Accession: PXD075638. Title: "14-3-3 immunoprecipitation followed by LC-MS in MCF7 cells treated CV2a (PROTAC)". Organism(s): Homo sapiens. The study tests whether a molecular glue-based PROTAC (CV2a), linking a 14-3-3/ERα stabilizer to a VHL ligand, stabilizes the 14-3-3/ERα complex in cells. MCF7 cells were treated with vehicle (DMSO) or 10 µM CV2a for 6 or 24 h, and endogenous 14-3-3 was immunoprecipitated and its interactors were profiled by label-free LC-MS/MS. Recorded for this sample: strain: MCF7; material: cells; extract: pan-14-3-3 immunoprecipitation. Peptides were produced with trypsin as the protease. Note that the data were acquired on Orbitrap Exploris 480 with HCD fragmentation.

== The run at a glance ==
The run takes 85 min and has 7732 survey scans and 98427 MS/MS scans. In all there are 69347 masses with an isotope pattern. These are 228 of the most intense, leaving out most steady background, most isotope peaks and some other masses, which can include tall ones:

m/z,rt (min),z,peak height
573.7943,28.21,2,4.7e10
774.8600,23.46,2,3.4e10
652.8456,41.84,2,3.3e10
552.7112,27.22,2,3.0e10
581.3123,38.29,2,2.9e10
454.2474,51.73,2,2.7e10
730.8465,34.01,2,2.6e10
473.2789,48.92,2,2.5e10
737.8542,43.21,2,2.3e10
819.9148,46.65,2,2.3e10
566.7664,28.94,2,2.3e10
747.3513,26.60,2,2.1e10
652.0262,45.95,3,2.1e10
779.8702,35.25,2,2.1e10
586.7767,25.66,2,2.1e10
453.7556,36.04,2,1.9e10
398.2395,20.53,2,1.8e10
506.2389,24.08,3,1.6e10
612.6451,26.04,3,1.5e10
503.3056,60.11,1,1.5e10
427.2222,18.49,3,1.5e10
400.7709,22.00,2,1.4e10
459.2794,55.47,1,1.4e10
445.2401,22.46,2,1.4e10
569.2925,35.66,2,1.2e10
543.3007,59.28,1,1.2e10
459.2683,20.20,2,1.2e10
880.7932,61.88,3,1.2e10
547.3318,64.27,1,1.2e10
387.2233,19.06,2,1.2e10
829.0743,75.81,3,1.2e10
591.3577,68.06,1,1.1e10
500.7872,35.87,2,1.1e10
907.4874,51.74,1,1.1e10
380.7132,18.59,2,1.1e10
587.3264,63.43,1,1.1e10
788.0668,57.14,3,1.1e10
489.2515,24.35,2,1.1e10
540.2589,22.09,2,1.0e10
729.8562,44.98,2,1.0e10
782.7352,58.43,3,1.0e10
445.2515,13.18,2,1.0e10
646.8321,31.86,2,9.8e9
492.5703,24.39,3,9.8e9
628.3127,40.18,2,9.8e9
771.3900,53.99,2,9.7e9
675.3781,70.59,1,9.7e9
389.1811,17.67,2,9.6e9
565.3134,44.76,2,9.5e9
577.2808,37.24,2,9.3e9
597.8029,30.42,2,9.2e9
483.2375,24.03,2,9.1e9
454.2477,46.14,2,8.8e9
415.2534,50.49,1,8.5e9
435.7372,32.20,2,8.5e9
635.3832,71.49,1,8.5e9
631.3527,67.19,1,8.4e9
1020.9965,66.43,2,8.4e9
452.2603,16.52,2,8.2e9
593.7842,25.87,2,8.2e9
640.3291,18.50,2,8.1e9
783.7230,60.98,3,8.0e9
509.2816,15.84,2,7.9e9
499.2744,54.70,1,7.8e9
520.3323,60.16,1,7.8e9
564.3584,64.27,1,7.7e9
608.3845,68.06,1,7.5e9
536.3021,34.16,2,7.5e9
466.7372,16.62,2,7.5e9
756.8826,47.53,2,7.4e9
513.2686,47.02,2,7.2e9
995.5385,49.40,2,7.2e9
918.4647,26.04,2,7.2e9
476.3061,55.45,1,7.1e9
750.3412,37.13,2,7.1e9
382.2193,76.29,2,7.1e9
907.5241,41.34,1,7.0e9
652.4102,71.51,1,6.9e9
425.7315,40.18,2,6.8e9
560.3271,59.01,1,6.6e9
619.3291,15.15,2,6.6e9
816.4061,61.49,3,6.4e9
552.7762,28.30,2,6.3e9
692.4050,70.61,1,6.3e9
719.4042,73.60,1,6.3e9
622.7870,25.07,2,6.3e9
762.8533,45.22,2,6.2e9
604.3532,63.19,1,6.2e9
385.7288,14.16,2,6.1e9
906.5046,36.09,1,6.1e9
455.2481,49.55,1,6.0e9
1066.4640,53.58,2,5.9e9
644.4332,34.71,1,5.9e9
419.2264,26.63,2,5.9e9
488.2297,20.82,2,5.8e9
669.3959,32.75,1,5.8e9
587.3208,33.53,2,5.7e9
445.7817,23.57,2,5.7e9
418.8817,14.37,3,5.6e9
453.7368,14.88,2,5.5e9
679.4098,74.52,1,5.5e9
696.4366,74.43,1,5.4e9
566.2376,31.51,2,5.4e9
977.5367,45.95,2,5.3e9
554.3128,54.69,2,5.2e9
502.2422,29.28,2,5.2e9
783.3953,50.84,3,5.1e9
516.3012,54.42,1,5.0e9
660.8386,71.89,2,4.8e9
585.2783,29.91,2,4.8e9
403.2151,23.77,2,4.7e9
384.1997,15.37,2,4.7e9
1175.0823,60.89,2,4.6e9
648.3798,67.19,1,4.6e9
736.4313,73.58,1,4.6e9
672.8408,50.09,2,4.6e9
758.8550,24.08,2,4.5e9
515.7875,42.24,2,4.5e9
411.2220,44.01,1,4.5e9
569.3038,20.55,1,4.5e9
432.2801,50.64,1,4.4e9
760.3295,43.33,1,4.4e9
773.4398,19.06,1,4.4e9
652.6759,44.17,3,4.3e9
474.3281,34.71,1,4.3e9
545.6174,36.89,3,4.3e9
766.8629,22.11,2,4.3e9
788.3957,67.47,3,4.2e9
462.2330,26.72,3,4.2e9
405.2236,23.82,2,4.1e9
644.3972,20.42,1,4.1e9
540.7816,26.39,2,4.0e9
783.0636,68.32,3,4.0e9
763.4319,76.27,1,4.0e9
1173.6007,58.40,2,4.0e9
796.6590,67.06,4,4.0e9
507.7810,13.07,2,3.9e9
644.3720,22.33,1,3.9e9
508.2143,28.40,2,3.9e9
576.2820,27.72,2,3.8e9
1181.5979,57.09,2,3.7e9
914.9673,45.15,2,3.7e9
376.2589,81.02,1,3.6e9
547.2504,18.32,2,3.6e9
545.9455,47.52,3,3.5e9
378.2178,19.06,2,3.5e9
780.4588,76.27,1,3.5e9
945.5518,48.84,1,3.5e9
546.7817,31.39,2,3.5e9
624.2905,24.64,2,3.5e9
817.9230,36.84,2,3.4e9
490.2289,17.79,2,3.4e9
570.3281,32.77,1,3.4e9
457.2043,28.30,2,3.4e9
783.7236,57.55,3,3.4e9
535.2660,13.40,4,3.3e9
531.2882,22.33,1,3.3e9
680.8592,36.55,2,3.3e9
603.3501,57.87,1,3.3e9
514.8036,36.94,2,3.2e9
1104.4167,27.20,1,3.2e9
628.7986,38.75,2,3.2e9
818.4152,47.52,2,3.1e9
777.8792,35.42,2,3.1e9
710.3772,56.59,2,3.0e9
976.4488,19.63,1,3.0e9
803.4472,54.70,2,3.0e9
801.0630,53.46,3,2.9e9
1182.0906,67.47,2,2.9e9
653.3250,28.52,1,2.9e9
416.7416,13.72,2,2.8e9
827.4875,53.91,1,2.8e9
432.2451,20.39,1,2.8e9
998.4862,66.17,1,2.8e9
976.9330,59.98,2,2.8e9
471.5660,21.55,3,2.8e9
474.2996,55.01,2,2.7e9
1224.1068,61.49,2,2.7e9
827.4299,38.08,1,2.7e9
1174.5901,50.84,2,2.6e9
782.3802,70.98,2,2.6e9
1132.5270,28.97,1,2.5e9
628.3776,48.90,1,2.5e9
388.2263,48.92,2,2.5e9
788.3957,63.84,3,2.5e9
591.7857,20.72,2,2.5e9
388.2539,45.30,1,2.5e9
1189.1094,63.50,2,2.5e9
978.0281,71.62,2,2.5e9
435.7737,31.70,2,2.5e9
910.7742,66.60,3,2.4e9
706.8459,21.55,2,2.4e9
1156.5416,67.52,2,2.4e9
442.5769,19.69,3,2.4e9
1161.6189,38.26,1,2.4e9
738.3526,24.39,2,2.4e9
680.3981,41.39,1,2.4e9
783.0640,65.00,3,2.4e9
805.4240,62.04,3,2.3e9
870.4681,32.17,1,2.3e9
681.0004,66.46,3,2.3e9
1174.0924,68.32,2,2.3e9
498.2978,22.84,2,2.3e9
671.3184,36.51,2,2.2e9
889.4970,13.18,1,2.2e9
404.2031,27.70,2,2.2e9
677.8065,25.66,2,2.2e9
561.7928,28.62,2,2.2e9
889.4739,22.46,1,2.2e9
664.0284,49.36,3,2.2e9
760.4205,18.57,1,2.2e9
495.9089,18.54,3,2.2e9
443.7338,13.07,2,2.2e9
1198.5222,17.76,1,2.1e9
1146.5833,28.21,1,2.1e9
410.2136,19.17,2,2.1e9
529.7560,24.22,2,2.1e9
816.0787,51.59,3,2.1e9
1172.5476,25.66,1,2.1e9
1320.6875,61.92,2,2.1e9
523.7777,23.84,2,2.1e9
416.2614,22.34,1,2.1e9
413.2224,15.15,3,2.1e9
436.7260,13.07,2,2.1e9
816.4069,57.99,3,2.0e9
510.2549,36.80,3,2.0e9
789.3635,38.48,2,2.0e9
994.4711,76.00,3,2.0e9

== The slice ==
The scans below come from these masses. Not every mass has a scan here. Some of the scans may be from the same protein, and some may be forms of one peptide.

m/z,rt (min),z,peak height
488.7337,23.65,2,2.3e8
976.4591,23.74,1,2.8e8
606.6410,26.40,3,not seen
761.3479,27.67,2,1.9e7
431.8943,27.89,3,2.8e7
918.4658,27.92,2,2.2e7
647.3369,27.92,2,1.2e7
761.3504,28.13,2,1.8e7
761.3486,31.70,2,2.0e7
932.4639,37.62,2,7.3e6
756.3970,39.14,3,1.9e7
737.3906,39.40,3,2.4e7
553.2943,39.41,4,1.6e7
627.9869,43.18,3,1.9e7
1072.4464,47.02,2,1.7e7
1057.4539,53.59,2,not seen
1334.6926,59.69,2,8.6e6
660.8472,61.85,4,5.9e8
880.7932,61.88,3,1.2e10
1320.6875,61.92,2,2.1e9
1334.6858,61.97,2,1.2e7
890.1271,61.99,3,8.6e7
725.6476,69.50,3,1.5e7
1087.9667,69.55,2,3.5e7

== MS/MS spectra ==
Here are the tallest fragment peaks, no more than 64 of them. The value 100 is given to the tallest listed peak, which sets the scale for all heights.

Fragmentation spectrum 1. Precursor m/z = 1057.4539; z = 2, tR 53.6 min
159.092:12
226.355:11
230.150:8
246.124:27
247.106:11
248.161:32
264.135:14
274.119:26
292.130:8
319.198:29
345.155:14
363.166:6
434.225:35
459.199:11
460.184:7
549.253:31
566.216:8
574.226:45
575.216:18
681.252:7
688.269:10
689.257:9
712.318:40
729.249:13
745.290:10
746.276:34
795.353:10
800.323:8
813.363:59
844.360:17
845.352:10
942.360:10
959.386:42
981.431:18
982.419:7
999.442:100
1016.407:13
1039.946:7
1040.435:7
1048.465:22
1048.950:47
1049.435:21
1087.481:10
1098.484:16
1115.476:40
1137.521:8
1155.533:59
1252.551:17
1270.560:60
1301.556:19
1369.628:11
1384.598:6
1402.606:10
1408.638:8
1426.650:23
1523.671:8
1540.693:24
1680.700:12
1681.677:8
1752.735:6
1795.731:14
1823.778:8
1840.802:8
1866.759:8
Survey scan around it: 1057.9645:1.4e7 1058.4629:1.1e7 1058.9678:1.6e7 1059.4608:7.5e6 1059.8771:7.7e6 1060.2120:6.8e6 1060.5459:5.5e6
Possible identities: {"QYAND[-18.0106]NGVDGVWTYDDATK": "possible, 50%", "QYANDNGVD[-18.0106]GVWTYDDATK": "possible, 40%"}
Too few site-determining ions to place the modification firmly.
Ions assigned (first sequence): y8 (999.442), y11 (1270.560), y10 (1155.533), y7 (813.363), p-17^2+ (1048.950), b5 (574.226), b9 (959.386), y6 (712.318), b11 (1115.476), y4 (434.225), y2 (248.161), y5 (549.253), y3 (319.198), b2-18 (274.119), y14 (1540.693), y13 (1426.650), b12 (1301.556), y8-18 (981.431), b8 (844.360), y11-18 (1252.551), b16 (1795.731), a2 (264.135), b3-18 (345.155), b10 (1016.407), imm(W) (159.092), b15 (1680.700), b4-18 (459.199), y12 (1369.628), a11 (1087.481), b6 (688.269), y7-18 (795.353), b9-17 (942.360), b13 (1402.606), b7 (745.290), y10-18 (1137.521), b17 (1866.759), y14-17 (1523.671), y2-18 (230.150), b2 (292.130), y13-18 (1408.638), y8-17 (982.419), b4-17 (460.184), b13-18 (1384.598), b3 (363.166)

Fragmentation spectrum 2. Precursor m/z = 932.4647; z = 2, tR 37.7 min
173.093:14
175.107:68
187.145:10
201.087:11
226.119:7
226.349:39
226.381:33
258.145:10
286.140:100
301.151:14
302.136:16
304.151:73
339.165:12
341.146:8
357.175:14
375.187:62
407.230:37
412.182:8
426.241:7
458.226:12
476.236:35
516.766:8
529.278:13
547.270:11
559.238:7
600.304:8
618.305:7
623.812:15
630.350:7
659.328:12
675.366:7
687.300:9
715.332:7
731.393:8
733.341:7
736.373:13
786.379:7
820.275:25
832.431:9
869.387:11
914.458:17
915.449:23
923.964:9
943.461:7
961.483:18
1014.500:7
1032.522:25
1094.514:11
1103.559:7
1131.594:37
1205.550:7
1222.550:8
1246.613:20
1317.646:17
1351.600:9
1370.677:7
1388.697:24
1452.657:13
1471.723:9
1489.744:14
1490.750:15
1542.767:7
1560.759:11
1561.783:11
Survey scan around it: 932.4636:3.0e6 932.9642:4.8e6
Possible identities: not identified

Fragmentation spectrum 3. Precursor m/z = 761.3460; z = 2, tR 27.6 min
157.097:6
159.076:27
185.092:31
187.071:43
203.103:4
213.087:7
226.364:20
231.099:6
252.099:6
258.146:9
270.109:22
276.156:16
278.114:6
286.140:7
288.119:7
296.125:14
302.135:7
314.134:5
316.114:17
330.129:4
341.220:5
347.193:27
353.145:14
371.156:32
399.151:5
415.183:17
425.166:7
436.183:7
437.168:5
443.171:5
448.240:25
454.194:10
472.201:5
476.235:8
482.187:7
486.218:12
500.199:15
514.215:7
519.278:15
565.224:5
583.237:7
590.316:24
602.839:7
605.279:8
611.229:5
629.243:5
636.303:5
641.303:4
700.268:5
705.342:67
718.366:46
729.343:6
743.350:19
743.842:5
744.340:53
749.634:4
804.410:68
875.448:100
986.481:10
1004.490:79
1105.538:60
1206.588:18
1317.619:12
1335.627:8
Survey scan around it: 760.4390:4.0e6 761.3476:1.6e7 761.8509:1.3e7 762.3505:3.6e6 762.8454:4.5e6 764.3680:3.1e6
Possible identities: {"GET[+27.9949]TTEAVDAATAEK": "possible, 50%", "GETT[+27.9949]TEAVDAATAEK": "unlikely, 35%"}
Too few site-determining ions to place the modification firmly.
Ions assigned (first sequence): y9 (875.448), y10 (1004.490), y8 (804.410), y7 (705.342), y11 (1105.538), b2 (187.071), int TT-18 (185.092), a2 (159.076), y3 (347.193), y4 (448.240), y6 (590.316), y12 (1206.588), b3 (316.114), int EAVD (415.183), y2 (276.156), y5 (519.278), b5-18 (500.199), y13-18 (1317.619), y10-18 (986.481), y2-18 (258.146), y13 (1335.627), int AVD (286.140), int T[+27.9949]T-18 (213.087), a3 (288.119), int TEA (302.135), int T[+27.9949]T (231.099), b4-18 (399.151), b6-18 (629.243), int TT (203.103)

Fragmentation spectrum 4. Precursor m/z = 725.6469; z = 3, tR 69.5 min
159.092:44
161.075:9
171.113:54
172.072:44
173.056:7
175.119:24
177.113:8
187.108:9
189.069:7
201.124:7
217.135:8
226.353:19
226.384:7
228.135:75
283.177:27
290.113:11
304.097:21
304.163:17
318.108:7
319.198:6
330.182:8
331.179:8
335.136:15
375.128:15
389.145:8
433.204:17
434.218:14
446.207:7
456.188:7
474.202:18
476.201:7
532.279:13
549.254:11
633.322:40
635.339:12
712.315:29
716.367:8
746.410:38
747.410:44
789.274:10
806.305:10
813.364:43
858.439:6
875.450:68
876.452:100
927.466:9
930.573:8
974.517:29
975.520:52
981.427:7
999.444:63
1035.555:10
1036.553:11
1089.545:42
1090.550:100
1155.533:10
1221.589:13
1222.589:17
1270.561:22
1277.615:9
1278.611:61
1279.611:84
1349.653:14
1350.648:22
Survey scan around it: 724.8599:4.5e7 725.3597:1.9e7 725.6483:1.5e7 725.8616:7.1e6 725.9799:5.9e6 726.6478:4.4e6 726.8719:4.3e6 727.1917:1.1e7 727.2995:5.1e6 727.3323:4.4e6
Possible identities: {"[+43.0058]-QYANDNGVDGVWTYDDATK": "probable, 85%"}
Ions assigned: y8 (999.444), b1 (172.072), imm(W) (159.092), y7 (813.364), y6 (712.315), y11 (1270.561), b2 (335.136), y5 (549.254), y10 (1155.533), b7-17 (789.274), b7 (806.305), b3-17 (389.145), y8-18 (981.427), b2-17 (318.108), y3 (319.198)

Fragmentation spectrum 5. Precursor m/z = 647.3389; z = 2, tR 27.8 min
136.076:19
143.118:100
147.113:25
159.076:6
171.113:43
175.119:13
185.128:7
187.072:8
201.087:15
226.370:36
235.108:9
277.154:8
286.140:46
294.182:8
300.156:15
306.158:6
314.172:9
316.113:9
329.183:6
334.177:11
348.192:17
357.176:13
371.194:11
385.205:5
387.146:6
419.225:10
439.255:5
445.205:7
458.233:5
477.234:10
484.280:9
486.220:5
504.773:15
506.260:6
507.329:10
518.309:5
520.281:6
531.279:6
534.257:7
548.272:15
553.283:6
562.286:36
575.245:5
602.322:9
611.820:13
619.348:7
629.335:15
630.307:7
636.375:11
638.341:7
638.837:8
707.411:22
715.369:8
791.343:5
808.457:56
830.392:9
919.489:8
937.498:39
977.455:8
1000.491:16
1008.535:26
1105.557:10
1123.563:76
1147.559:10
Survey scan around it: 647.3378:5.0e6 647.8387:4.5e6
Possible identities: {"AVDAETAEK[+14.0157]AFK": "probable, 85%"}
Ions assigned: a2 (143.118), y10 (1123.563), y7 (808.457), b3 (286.140), b2 (171.113), y8 (937.498), y10^2+ (562.286), y9 (1008.535), y1 (147.113), y6 (707.411), y3-17 (348.192), b10 (1000.491), y9^2+ (504.773), int AE (201.087), b4 (357.176), y11^2+ (611.820), y5 (636.375), y4 (507.329), y10-18 (1105.557), b11 (1147.559), int DAE (316.113), int DA (187.072), y2-17 (277.154), y2 (294.182), y8-18 (919.489), y5-17 (619.348), a4 (329.183), int DA-28 (159.076), y10-18^2+ (553.283), b5 (486.220)

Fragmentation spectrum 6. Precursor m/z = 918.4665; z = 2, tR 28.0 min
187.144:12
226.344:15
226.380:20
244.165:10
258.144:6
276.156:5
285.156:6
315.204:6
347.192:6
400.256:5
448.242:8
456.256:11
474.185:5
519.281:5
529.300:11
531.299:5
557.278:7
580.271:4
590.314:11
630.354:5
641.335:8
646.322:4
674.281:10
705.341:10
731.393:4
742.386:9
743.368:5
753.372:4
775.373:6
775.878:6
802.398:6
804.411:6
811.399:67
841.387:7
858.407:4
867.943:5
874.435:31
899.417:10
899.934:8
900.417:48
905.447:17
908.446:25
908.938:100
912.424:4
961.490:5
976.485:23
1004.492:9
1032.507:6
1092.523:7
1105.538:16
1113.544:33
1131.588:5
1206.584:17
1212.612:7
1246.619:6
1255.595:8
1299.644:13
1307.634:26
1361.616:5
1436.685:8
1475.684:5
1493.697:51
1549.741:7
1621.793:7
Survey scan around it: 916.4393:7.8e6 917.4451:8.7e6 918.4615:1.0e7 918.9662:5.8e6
Possible identities: {"TLKGETTTEAVDAATAEK": "confident, 99%"}
Ions assigned: y16^2+ (811.399), y15 (1493.697), y13 (1307.634), y12 (1206.584), y11 (1105.538), b13-18 (1299.644), a2 (187.144), b5 (529.300), y6 (590.314), y7 (705.341), y10 (1004.492), y14 (1436.685), y4 (448.242), y16 (1621.793), y2-18 (258.144), b12 (1246.619), y16-18^2+ (802.398), y8 (804.411), y3 (347.192), y15-18 (1475.684), b4 (400.256), y17^2+ (867.943), b11 (1131.588), y5 (519.281), y2 (276.156), b9 (961.490), b7 (731.393)

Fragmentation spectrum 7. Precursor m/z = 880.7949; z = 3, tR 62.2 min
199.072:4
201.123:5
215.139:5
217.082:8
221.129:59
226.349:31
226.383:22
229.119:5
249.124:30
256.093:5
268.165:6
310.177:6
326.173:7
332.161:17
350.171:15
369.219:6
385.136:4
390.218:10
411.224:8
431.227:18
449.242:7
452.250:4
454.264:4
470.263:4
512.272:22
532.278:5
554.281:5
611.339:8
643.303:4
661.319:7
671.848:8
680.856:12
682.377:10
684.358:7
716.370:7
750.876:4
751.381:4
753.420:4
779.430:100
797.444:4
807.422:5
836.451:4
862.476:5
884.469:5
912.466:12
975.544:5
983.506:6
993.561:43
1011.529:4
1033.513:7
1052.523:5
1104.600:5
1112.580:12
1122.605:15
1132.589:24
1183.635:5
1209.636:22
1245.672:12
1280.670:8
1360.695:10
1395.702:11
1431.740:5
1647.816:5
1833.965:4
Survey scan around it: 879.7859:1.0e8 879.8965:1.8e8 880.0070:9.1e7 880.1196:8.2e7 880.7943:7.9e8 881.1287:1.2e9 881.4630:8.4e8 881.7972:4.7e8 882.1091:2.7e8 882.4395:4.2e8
Possible identities: {"TFTVTEKPEVIDASELTPAVTTYK": "confident, 99%"}
Ions assigned: y7 (779.430), a2 (221.129), y9 (993.561), b2 (249.124), b10 (1132.589), y4 (512.272), y11 (1209.636), b4-18 (431.227), b3-18 (332.161), b3 (350.171), y10 (1122.605), b11 (1245.672), b12^2+ (680.856), y13 (1395.702), y7^2+ (390.218), y6 (682.377), b12 (1360.695), y3 (411.224), y12 (1280.670), int SE (217.082), y5 (611.339), b12-18^2+ (671.848), int PEV (326.173), b13^2+ (716.370), b9 (1033.513), b4 (449.242), b6-18 (661.319), y2 (310.177), int PAV (268.165), b5-18 (532.278), b15 (1647.816), int LT (215.139), int PEVID (554.281), y10-18 (1104.600), int EV (229.119), b13 (1431.740), b7 (807.422), y8-18 (862.476), y9-18 (975.544), int TV (201.123), int SE-18 (199.072), b14-17^2+ (751.381), int KPEV (454.264), y17 (1833.965), b14-18^2+ (750.876), int PAVTT (470.263)

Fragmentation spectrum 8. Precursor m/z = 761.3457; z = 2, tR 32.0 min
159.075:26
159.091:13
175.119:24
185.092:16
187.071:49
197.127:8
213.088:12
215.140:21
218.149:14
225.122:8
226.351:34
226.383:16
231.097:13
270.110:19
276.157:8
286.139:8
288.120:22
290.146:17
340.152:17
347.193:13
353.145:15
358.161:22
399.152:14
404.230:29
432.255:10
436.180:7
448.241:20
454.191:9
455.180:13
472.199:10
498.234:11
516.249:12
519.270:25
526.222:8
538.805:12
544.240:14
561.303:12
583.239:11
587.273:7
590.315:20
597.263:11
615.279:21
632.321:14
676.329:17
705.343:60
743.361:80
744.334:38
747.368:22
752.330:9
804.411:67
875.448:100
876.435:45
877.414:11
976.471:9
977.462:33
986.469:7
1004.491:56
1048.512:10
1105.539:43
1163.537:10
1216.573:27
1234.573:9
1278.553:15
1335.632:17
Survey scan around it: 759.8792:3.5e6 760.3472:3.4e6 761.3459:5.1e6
Relative to scan 6, the neutral mass is about 314.24 Da lighter. Recurring here: scan 6's y2, y3, y4, y6, y7, y8, y10 and y11.
Possible identities: {"GETT[+27.9949]TEAVDAATAEK": "probable, 90%"}
Ions assigned: y9 (875.448), y8 (804.411), y7 (705.343), y10 (1004.491), b2 (187.071), y11 (1105.539), y12-18 (1216.573), a2 (159.075), b3 (288.120), y6 (590.315), y4 (448.241), b3-18 (270.110), y13 (1335.632), b4-18 (399.152), int ET (231.097), y3 (347.193), int ET-18 (213.088), y12 (1234.573), y2 (276.157), int AVD (286.139)

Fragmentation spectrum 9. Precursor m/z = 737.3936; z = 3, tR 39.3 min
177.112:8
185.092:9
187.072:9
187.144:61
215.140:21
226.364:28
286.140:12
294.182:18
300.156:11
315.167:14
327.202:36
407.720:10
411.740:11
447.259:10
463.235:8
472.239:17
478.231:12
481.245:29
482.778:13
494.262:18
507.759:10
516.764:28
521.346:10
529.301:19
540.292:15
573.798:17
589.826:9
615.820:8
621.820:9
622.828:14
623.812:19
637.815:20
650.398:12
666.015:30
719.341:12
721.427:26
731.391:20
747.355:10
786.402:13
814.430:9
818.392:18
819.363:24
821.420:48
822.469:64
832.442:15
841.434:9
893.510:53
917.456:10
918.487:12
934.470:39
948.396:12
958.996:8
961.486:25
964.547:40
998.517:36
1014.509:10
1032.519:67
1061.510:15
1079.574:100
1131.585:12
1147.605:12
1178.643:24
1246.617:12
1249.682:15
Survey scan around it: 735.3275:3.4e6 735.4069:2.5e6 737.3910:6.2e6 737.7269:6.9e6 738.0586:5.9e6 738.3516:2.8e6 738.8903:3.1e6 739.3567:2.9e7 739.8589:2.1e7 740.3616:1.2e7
Against scan 6, the neutral mass is about 374.24 Da heavier. Shared peaks include scan 6's b5, b7, b9, b11 and b12. Moved by the same mass: scan 6's y3 to 721.427 (y6 here), y4 to 822.469 (y7 here), y5 to 893.510 (y8 here), y6 to 964.547 (y9 here), y7 to 1079.574 (y10 here).
Possible identities: {"TLKGETTTEAVDAATAEKVFK": "confident, 99%"}
Ions assigned: y10 (1079.574), b10 (1032.519), y7 (822.469), a2 (187.144), y8 (893.510), y9 (964.547), y18^2+ (934.470), y19^2+ (998.517), y19^3+ (666.015), b9^2+ (481.245), b10^2+ (516.764), y6 (721.427), b9 (961.486), y11 (1178.643), b2 (215.140), b7 (731.391), b12^2+ (623.812), b5 (529.301), y2 (294.182), b9-18^2+ (472.239), y12 (1249.682), y10^2+ (540.292), b8 (832.442), int KGE (315.167), y9^2+ (482.778), b12 (1246.617), b11 (1131.585), int AVD (286.140), y7^2+ (411.740), int EAV (300.156), y4 (521.346), b10-18 (1014.509), b8-18^2+ (407.720), b10-18^2+ (507.759), y8^2+ (447.259), b8-18 (814.430), y11^2+ (589.826), y16^2+ (841.434), int GE (187.072), b19^2+ (958.996)

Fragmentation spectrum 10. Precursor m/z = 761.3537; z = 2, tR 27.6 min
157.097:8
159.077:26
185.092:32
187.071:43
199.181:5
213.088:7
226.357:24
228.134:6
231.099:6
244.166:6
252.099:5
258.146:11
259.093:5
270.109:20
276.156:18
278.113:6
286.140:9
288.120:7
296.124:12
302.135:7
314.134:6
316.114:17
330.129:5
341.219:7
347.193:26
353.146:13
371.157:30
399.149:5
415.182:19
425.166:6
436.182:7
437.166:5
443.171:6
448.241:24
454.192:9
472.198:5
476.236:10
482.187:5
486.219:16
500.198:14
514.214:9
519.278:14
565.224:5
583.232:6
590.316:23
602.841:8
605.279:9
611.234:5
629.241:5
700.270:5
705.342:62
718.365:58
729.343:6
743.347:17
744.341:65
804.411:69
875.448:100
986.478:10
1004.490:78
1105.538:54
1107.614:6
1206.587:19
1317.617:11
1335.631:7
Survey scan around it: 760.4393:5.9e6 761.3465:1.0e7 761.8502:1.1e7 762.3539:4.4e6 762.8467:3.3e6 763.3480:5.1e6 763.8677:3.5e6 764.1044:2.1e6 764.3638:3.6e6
The same precursor as scan 8, but 4 min earlier. A modification may sit on another residue here, which would move the fragments between the two sites. Shared peaks include scan 8's y4, y6, y7, y8, y9, y10, y11 and y13.
Possible identities: {"GET[+27.9949]TTEAVDAATAEK": "possible, 55%", "GETT[+27.9949]TEAVDAATAEK": "unlikely, 35%"}
Too few site-determining ions to place the modification firmly.
Ions assigned (first sequence): y9 (875.448), y10 (1004.490), y8 (804.411), y7 (705.342), y11 (1105.538), b2 (187.071), y3 (347.193), a2 (159.077), y4 (448.241), y6 (590.316), y12 (1206.587), int EAVD (415.182), y2 (276.156), b3 (316.114), b5-18 (500.198), y5 (519.278), y13-18 (1317.617), y2-18 (258.146), y10-18 (986.478), int AVD (286.140), y13 (1335.631), int TEA (302.135), int T[+27.9949]T-18 (213.088), a3 (288.120), int T[+27.9949]T (231.099), b4-18 (399.149), b6-18 (629.241), int ET[+27.9949] (259.093)

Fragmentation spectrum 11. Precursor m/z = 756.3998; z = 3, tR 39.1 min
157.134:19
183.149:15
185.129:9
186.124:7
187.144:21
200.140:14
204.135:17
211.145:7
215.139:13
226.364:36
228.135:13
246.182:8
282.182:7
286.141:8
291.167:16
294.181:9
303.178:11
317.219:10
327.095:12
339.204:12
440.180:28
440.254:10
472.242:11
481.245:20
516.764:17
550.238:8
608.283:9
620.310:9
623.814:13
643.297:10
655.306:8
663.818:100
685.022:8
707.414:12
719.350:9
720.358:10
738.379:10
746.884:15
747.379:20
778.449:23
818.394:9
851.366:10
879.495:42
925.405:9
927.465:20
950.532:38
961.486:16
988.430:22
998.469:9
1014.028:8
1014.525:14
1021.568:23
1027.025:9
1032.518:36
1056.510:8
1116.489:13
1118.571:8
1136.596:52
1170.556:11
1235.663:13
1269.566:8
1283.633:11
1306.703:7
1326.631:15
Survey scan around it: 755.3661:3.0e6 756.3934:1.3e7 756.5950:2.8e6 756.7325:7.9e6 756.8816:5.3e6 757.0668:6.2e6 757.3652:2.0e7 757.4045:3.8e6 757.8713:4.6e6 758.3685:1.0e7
Possible identities: {"TLKGETTTEAVDAATAEK[+57.0215]VFK": "unlikely, 30%", "TLKGETTTEAVDAATAEKVFK[+57.0215]": "unlikely, 30%", "TLKGETTTEAVDAATAE[+57.0215]KVFK": "unlikely, 10%"}
Too few site-determining ions to place the modification firmly.
Ions assigned (first sequence): y10 (1136.596), y7 (879.495), y8 (950.532), b10 (1032.518), y6 (778.449), y9 (1021.568), a2 (187.144), b9^2+ (481.245), b10^2+ (516.764), b9 (961.486), b2 (215.139), b12^2+ (623.814), y11 (1235.663), y5 (707.414), b9-18^2+ (472.242), y7^2+ (440.254), y2 (294.181), y19^2+ (1027.025), int AVD (286.141), y19^3+ (685.022), y12 (1306.703)

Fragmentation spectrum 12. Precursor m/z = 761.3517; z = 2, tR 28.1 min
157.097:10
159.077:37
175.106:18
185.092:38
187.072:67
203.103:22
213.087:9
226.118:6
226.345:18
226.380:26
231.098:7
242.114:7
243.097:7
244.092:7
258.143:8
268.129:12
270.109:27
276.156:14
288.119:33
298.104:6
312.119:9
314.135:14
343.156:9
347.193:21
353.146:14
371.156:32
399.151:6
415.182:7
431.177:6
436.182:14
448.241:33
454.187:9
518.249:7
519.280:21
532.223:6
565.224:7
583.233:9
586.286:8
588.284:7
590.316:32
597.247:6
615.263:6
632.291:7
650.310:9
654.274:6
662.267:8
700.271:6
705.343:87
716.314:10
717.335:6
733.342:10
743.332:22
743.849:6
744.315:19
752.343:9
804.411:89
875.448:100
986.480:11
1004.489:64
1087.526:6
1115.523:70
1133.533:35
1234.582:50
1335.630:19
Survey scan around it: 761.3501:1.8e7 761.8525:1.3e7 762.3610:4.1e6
The same precursor as scan 8, but 4 min earlier. A modification may sit on another residue here, which would move the fragments between the two sites. Shared peaks include that scan's y4, y6, y7, y8, y9, y10, y12 and y13.
Possible identities: {"GETTT[+27.9949]EAVDAATAEK": "probable, 85%"}
Ions assigned: y9 (875.448), y8 (804.411), y7 (705.343), y11-18 (1115.523), b2 (187.072), y10 (1004.489), y12 (1234.582), int TT-18 (185.092), a2 (159.077), y11 (1133.533), y4 (448.241), b3 (288.119), b4-18 (371.156), y6 (590.316), b3-18 (270.109), int TT (203.103), y5 (519.280), y3 (347.193), y13 (1335.630), int TT-28 (175.106), y2 (276.156), y10-18 (986.480), p-18^2+ (752.343), int ET-18 (213.087), y2-18 (258.143), int EAVD (415.182), int ET (231.098), int TT[+27.9949]EA (431.177)

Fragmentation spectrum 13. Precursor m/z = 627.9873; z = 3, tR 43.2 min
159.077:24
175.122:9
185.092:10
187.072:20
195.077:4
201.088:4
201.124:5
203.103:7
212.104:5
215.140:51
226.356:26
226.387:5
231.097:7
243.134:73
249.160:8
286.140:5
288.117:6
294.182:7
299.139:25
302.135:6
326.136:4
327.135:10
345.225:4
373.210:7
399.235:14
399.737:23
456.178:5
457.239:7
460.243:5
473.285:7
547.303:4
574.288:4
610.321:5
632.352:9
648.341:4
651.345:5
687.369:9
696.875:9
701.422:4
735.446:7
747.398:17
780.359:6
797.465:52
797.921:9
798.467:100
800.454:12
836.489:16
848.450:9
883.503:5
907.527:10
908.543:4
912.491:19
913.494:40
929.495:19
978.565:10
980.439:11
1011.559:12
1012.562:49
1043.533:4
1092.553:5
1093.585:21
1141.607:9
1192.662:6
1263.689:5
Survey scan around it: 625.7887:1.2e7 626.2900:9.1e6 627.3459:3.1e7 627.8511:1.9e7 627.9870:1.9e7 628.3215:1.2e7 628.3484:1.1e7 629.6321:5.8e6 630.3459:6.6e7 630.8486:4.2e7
Possible identities: {"GETTTEAVDAATAEK[+14.0157]VFK": "possible, 50%", "GETTTEAVDAATAE[+14.0157]KVFK": "unlikely, 35%"}
Too few site-determining ions to place the modification firmly.
Ions assigned (first sequence): a2 (159.077), y10 (1093.585), b2 (187.072), y14^2+ (747.398), y7 (836.489), y8 (907.527), y9 (978.565), y16^2+ (848.450), y13^2+ (696.875), y12^2+ (632.352), y15^2+ (797.921), y6 (735.446), y2 (294.182), y11 (1192.662), b3 (288.117), int TEA (302.135), int AVD (286.140), y12 (1263.689), y10^2+ (547.303)

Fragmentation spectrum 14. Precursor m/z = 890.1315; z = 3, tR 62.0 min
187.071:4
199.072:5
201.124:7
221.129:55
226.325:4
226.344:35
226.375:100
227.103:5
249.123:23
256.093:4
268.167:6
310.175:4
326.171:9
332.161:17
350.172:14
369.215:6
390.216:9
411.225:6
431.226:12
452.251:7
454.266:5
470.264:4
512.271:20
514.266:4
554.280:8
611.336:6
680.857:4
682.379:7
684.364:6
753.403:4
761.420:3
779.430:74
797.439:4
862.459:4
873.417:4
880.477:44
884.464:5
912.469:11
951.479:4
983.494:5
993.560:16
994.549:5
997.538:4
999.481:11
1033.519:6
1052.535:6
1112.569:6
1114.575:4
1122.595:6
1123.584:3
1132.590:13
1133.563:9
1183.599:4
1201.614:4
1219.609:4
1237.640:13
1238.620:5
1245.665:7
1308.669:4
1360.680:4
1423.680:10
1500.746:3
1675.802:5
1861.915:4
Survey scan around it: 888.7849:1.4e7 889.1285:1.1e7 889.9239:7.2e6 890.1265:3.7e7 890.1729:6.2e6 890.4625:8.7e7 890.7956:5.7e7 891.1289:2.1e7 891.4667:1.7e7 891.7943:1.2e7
Relative to scan 7, this peptide measures about 28.01 Da heavier. The peaks in common include that scan's y3, y4, y5, y6, y7, y7^2+, y9 and y10. Moved by the same mass: scan 7's b15 to 1675.802, y11 to 1237.640, y12 to 1308.669.
Possible identities: {"TFTVTEKPEVIDAS[+27.9949]ELTPAVTTYK": "probable, 90%"}
Ions assigned: y7 (779.430), a2 (221.129), y8 (880.477), b2 (249.123), y4 (512.271), b3-18 (332.161), y9 (993.560), b3 (350.172), b10 (1132.590), y11 (1237.640), b4-18 (431.226), y13 (1423.680), y7^2+ (390.216), int PEV (326.171), int PEVID (554.280), y6 (682.379), b11 (1245.665), int TV (201.124), int TPAV (369.215), y10 (1122.595), int PAV (268.167), b9 (1033.519), y3 (411.225), y5 (611.336), b15 (1675.802), int KPEV (454.266), p-17^3+ (884.464), int PE (227.103), b12^2+ (680.857), y17 (1861.915), b10-18 (1114.575), y2 (310.175), y12 (1308.669), y8-18 (862.459), y22-18^2+ (1201.614), int PAVTT (470.264), b12 (1360.680), y11-18 (1219.609), int DA (187.071), y7-18 (761.420)

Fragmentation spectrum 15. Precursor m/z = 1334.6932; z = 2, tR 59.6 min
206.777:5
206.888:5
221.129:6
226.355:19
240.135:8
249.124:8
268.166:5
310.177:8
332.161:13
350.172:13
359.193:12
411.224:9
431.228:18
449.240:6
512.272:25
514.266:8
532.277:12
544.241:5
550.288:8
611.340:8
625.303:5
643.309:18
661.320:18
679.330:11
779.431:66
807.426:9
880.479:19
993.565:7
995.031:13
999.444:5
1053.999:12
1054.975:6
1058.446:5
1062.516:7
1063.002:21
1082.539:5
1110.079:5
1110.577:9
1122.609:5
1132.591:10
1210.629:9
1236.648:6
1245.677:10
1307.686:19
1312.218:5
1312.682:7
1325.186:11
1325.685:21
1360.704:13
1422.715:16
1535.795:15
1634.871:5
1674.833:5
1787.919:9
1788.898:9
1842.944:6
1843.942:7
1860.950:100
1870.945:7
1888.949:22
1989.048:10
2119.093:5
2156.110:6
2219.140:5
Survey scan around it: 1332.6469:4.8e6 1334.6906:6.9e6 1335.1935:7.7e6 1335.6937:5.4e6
Same neutral mass as scan 14, in a different charge state, but 2 min earlier. The peaks in common include scan 14's y2, y3, y4, y5, y7, y8, y9 and y10.
Possible identities: {"TFTVTEKPEVIDAS[+27.9949]ELTPAVTTYK": "probable, 90%"}
Ions assigned: y7 (779.431), y4 (512.272), p-18^2+ (1325.685), y8 (880.479), b6-18 (661.320), b4-18 (431.228), b3-18 (332.161), b3 (350.172), b12 (1360.704), int TEK (359.193), b5-18 (532.277), b6 (679.330), b10 (1132.591), b11 (1245.677), y22^2+ (1210.629), b7 (807.426), y3 (411.224), b16 (1788.898), y20^2+ (1110.577), b2 (249.124), y5 (611.340), b5 (550.288), y2 (310.177), y17-18 (1843.942), y9 (993.565), b4 (449.240), a2 (221.129), int PAV (268.166), y10 (1122.609), y19 (2119.093)

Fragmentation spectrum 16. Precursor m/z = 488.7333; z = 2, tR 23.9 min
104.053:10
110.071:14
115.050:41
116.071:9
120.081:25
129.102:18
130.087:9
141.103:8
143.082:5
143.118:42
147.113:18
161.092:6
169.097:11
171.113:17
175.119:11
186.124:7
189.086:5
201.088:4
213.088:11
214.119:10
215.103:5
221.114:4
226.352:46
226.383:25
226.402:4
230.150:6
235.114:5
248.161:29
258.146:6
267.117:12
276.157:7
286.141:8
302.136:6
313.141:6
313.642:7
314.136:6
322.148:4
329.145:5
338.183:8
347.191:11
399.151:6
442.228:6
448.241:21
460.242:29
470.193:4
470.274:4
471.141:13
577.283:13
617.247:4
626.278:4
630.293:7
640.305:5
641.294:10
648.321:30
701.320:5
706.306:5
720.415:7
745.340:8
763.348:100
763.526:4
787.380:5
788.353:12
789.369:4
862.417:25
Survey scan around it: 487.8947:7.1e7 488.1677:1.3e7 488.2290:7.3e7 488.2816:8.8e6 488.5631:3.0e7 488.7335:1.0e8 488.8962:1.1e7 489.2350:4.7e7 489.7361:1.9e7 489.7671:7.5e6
Possible identities: {"[+43.0058]-AVDAETAEK": "probable, 85%"}
Ions assigned: y7 (763.348), b1 (115.050), y6 (648.321), y8 (862.417), y4 (448.241), y1-18 (129.102), y1 (147.113), y5 (577.283), y3 (347.191), b2 (214.119), y1-17 (130.087), y7-18 (745.340), int VDA (286.141), y2 (276.157), a2 (186.124), y2-18 (258.146), int AET (302.136), b3 (329.145)

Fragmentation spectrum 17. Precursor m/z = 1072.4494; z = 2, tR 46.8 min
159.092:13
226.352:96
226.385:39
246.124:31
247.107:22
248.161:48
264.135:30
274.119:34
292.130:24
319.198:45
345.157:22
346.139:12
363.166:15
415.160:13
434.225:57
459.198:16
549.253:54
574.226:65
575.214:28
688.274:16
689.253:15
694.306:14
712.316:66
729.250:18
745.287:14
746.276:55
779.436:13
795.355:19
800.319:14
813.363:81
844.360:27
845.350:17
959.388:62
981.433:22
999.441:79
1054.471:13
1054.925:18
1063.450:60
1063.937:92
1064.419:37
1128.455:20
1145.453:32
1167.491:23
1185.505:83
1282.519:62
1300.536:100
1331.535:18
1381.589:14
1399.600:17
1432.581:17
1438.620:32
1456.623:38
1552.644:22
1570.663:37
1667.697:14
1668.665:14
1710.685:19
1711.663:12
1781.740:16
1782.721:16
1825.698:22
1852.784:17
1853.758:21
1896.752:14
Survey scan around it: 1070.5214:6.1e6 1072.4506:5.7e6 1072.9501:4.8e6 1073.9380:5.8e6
Possible identities: {"QYANDNGVD[-18.0106]GEWTYDDATK": "likely, 80%", "QYANDNGVDGE[-18.0106]WTYDDATK": "unlikely, 5%"}
Too few site-determining ions to place the modification firmly.
Ions assigned (first sequence): p-17^2+ (1063.937), y10 (1185.505), y7 (813.363), y8 (999.441), y6 (712.316), b5-18 (574.226), y11 (1282.519), b9 (959.388), p-18^2+ (1063.450), y4 (434.225), b7-17 (746.276), y5 (549.253), y2 (248.161), y3 (319.198), b2-18 (274.119), y13 (1438.620), b11 (1145.453), a2 (264.135), b5-17 (575.214), b8-18 (844.360), b2 (292.130), y10-18 (1167.491), y8-18 (981.433), b3-18 (345.157), b16 (1825.698), y14 (1552.644), b15 (1710.685), y7-18 (795.355), b12 (1331.535), b13 (1432.581), b8-17 (845.350), y17 (1852.784), b6-18 (688.274), y16 (1781.740), b4-18 (459.198), b6-17 (689.253), b3 (363.166), y6-18 (694.306), y15 (1667.697), b17 (1896.752), y12 (1381.589), b7-18 (745.287), int ANDN (415.160), imm(W) (159.092), b3-17 (346.139)

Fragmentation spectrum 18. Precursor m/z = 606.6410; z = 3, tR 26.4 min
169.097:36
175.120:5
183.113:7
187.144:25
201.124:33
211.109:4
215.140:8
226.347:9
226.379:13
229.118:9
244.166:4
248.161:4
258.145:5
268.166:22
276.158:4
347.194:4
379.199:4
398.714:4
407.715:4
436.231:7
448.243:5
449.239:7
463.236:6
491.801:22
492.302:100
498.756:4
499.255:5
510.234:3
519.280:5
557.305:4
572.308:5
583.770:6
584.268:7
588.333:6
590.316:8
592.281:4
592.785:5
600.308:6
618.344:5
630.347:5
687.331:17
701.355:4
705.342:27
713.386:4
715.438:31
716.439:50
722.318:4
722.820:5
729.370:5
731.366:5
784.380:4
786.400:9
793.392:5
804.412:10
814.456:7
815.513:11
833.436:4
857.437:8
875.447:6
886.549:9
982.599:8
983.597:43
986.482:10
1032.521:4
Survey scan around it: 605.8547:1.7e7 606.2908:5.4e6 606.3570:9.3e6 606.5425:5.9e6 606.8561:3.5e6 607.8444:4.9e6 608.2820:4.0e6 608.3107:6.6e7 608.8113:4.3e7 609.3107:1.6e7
Possible identities: {"TLKGETT[-18.0106]TEAVDAATAEK": "unlikely, 35%", "TLKGETTT[-18.0106]EAVDAATAEK": "unlikely, 30%", "TLKGETTTE[-18.0106]AVDAATAEK": "unlikely, 15%"}
Too few site-determining ions to place the modification firmly.
Ions assigned (first sequence): y7 (705.342), a2 (187.144), y7-18 (687.331), y8 (804.412), y10-18 (986.482), y8-18 (786.400), b2 (215.140), y6 (590.316), y9-18 (857.437), y9 (875.447), b9-18^2+ (463.236), y4 (448.243), y16-18^2+ (793.392), y5 (519.280), y6-18 (572.308), b10-18^2+ iso1 (499.255), y2-18 (258.145), b6 (630.347), b8-18^2+ (398.714), y3 (347.194), b10-18^2+ (498.756), b7 (713.386), y2 (276.158)

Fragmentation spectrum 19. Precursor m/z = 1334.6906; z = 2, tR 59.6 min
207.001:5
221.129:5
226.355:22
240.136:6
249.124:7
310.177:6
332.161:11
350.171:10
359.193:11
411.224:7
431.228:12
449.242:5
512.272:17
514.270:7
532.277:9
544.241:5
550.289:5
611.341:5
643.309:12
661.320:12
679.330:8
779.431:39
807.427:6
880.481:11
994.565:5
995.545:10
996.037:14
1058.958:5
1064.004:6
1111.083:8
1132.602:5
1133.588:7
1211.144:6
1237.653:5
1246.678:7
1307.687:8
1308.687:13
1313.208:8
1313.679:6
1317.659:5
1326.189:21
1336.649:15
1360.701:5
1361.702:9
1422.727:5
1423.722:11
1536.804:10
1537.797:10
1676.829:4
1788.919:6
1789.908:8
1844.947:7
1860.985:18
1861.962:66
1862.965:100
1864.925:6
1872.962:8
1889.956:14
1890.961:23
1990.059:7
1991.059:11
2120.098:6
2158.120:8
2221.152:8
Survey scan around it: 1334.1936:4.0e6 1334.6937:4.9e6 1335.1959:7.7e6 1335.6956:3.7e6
The same precursor as scan 15 and at about the same time. The peaks in common include scan 15's b12, b16, y2, y3, y4, y5, y7 and y8.
Possible identities: {"TFTVTEKPEVIDAS[+27.9949]ELTPAVTTYK": "probable, 85%"}
Ions assigned: y17 iso1 (1862.965), y17 (1861.962), y7 (779.431), b17 iso1 (1890.961), p-17^2+ (1326.189), y4 (512.272), b17 (1889.956), y12 (1308.687), b4-18 (431.228), b6-18 (661.320), y8 (880.481), b3-18 (332.161), y18 iso1 (1991.059), y13 (1423.722), int TEK (359.193), y14 iso1 (1537.797), b3 (350.171), y14 (1536.804), b5-18 (532.277), b16 iso1 (1789.908), b6 (679.330), y3 (411.224), b2 (249.124), y17-17 (1844.947), y18 (1990.059), b7 (807.427), y2 (310.177), b16 (1788.919), b5 (550.289), a2 (221.129), b10 (1132.602), y11 (1237.653), y5 (611.341), b4 (449.242), b12 (1360.701)

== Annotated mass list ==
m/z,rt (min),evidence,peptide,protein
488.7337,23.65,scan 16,[+43.0058]-AVDAETAEK,"spg of Streptococcus sp., a contaminant"
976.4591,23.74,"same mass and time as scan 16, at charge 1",[+43.0058]-AVDAETAEK,"spg of Streptococcus sp., a contaminant"
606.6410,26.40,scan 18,TLKGETT[-18.0106]TEAVDAATAEK (only a guess),"spg of Streptococcus sp., a contaminant, if the peptide is right"
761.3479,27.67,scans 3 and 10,GET[+27.9949]TTEAVDAATAEK (site uncertain),"spg of Streptococcus sp., a contaminant"
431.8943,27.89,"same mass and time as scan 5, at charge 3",AVDAETAEK[+14.0157]AFK,"spg of Streptococcus sp., a contaminant"
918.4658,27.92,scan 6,TLKGETTTEAVDAATAEK,"spg of Streptococcus sp., a contaminant"
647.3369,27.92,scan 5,AVDAETAEK[+14.0157]AFK,"spg of Streptococcus sp., a contaminant"
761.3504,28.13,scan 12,GETTT[+27.9949]EAVDAATAEK,"spg of Streptococcus sp., a contaminant"
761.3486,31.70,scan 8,GETT[+27.9949]TEAVDAATAEK,"spg of Streptococcus sp., a contaminant"
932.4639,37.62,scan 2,unassigned,-
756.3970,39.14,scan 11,TLKGETTTEAVDAATAEK[+57.0215]VFK (only a guess),"spg of Streptococcus sp., a contaminant, if the peptide is right"
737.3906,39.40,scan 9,TLKGETTTEAVDAATAEKVFK,"spg of Streptococcus sp., a contaminant"
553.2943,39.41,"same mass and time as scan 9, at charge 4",TLKGETTTEAVDAATAEKVFK,"spg of Streptococcus sp., a contaminant"
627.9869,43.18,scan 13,GETTTEAVDAATAEK[+14.0157]VFK (site uncertain),"spg of Streptococcus sp., a contaminant"
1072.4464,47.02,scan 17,QYANDNGVD[-18.0106]GEWTYDDATK (site uncertain),"spg of Streptococcus sp., a contaminant"
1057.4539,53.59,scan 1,QYAND[-18.0106]NGVDGVWTYDDATK (site uncertain),"spg of Streptococcus sp., a contaminant"
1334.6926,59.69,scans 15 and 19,TFTVTEKPEVIDAS[+27.9949]ELTPAVTTYK,"spg of Streptococcus sp., a contaminant"
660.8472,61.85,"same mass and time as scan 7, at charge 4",TFTVTEKPEVIDASELTPAVTTYK,"spg of Streptococcus sp., a contaminant"
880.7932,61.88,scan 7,TFTVTEKPEVIDASELTPAVTTYK,"spg of Streptococcus sp., a contaminant"
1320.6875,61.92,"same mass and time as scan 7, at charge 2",TFTVTEKPEVIDASELTPAVTTYK,"spg of Streptococcus sp., a contaminant"
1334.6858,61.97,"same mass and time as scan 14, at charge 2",TFTVTEKPEVIDAS[+27.9949]ELTPAVTTYK,"spg of Streptococcus sp., a contaminant"
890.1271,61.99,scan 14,TFTVTEKPEVIDAS[+27.9949]ELTPAVTTYK,"spg of Streptococcus sp., a contaminant"
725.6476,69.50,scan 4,[+43.0058]-QYANDNGVDGVWTYDDATK,"spg of Streptococcus sp., a contaminant"
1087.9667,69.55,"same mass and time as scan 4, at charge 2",[+43.0058]-QYANDNGVDGVWTYDDATK,"spg of Streptococcus sp., a contaminant"

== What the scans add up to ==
- Scans 1, 3, 4, 5, 6, 7, 8, 9, 10, 12, 13, 14, 15, 16, 17 and 19: 9 peptides of Immunoglobulin G-binding protein G (spg, P06654, Streptococcus sp.), a common contaminant. These scans cover residues 237-300 and 316-346 of its 448 residues. Scans 11 and 18 may belong here too.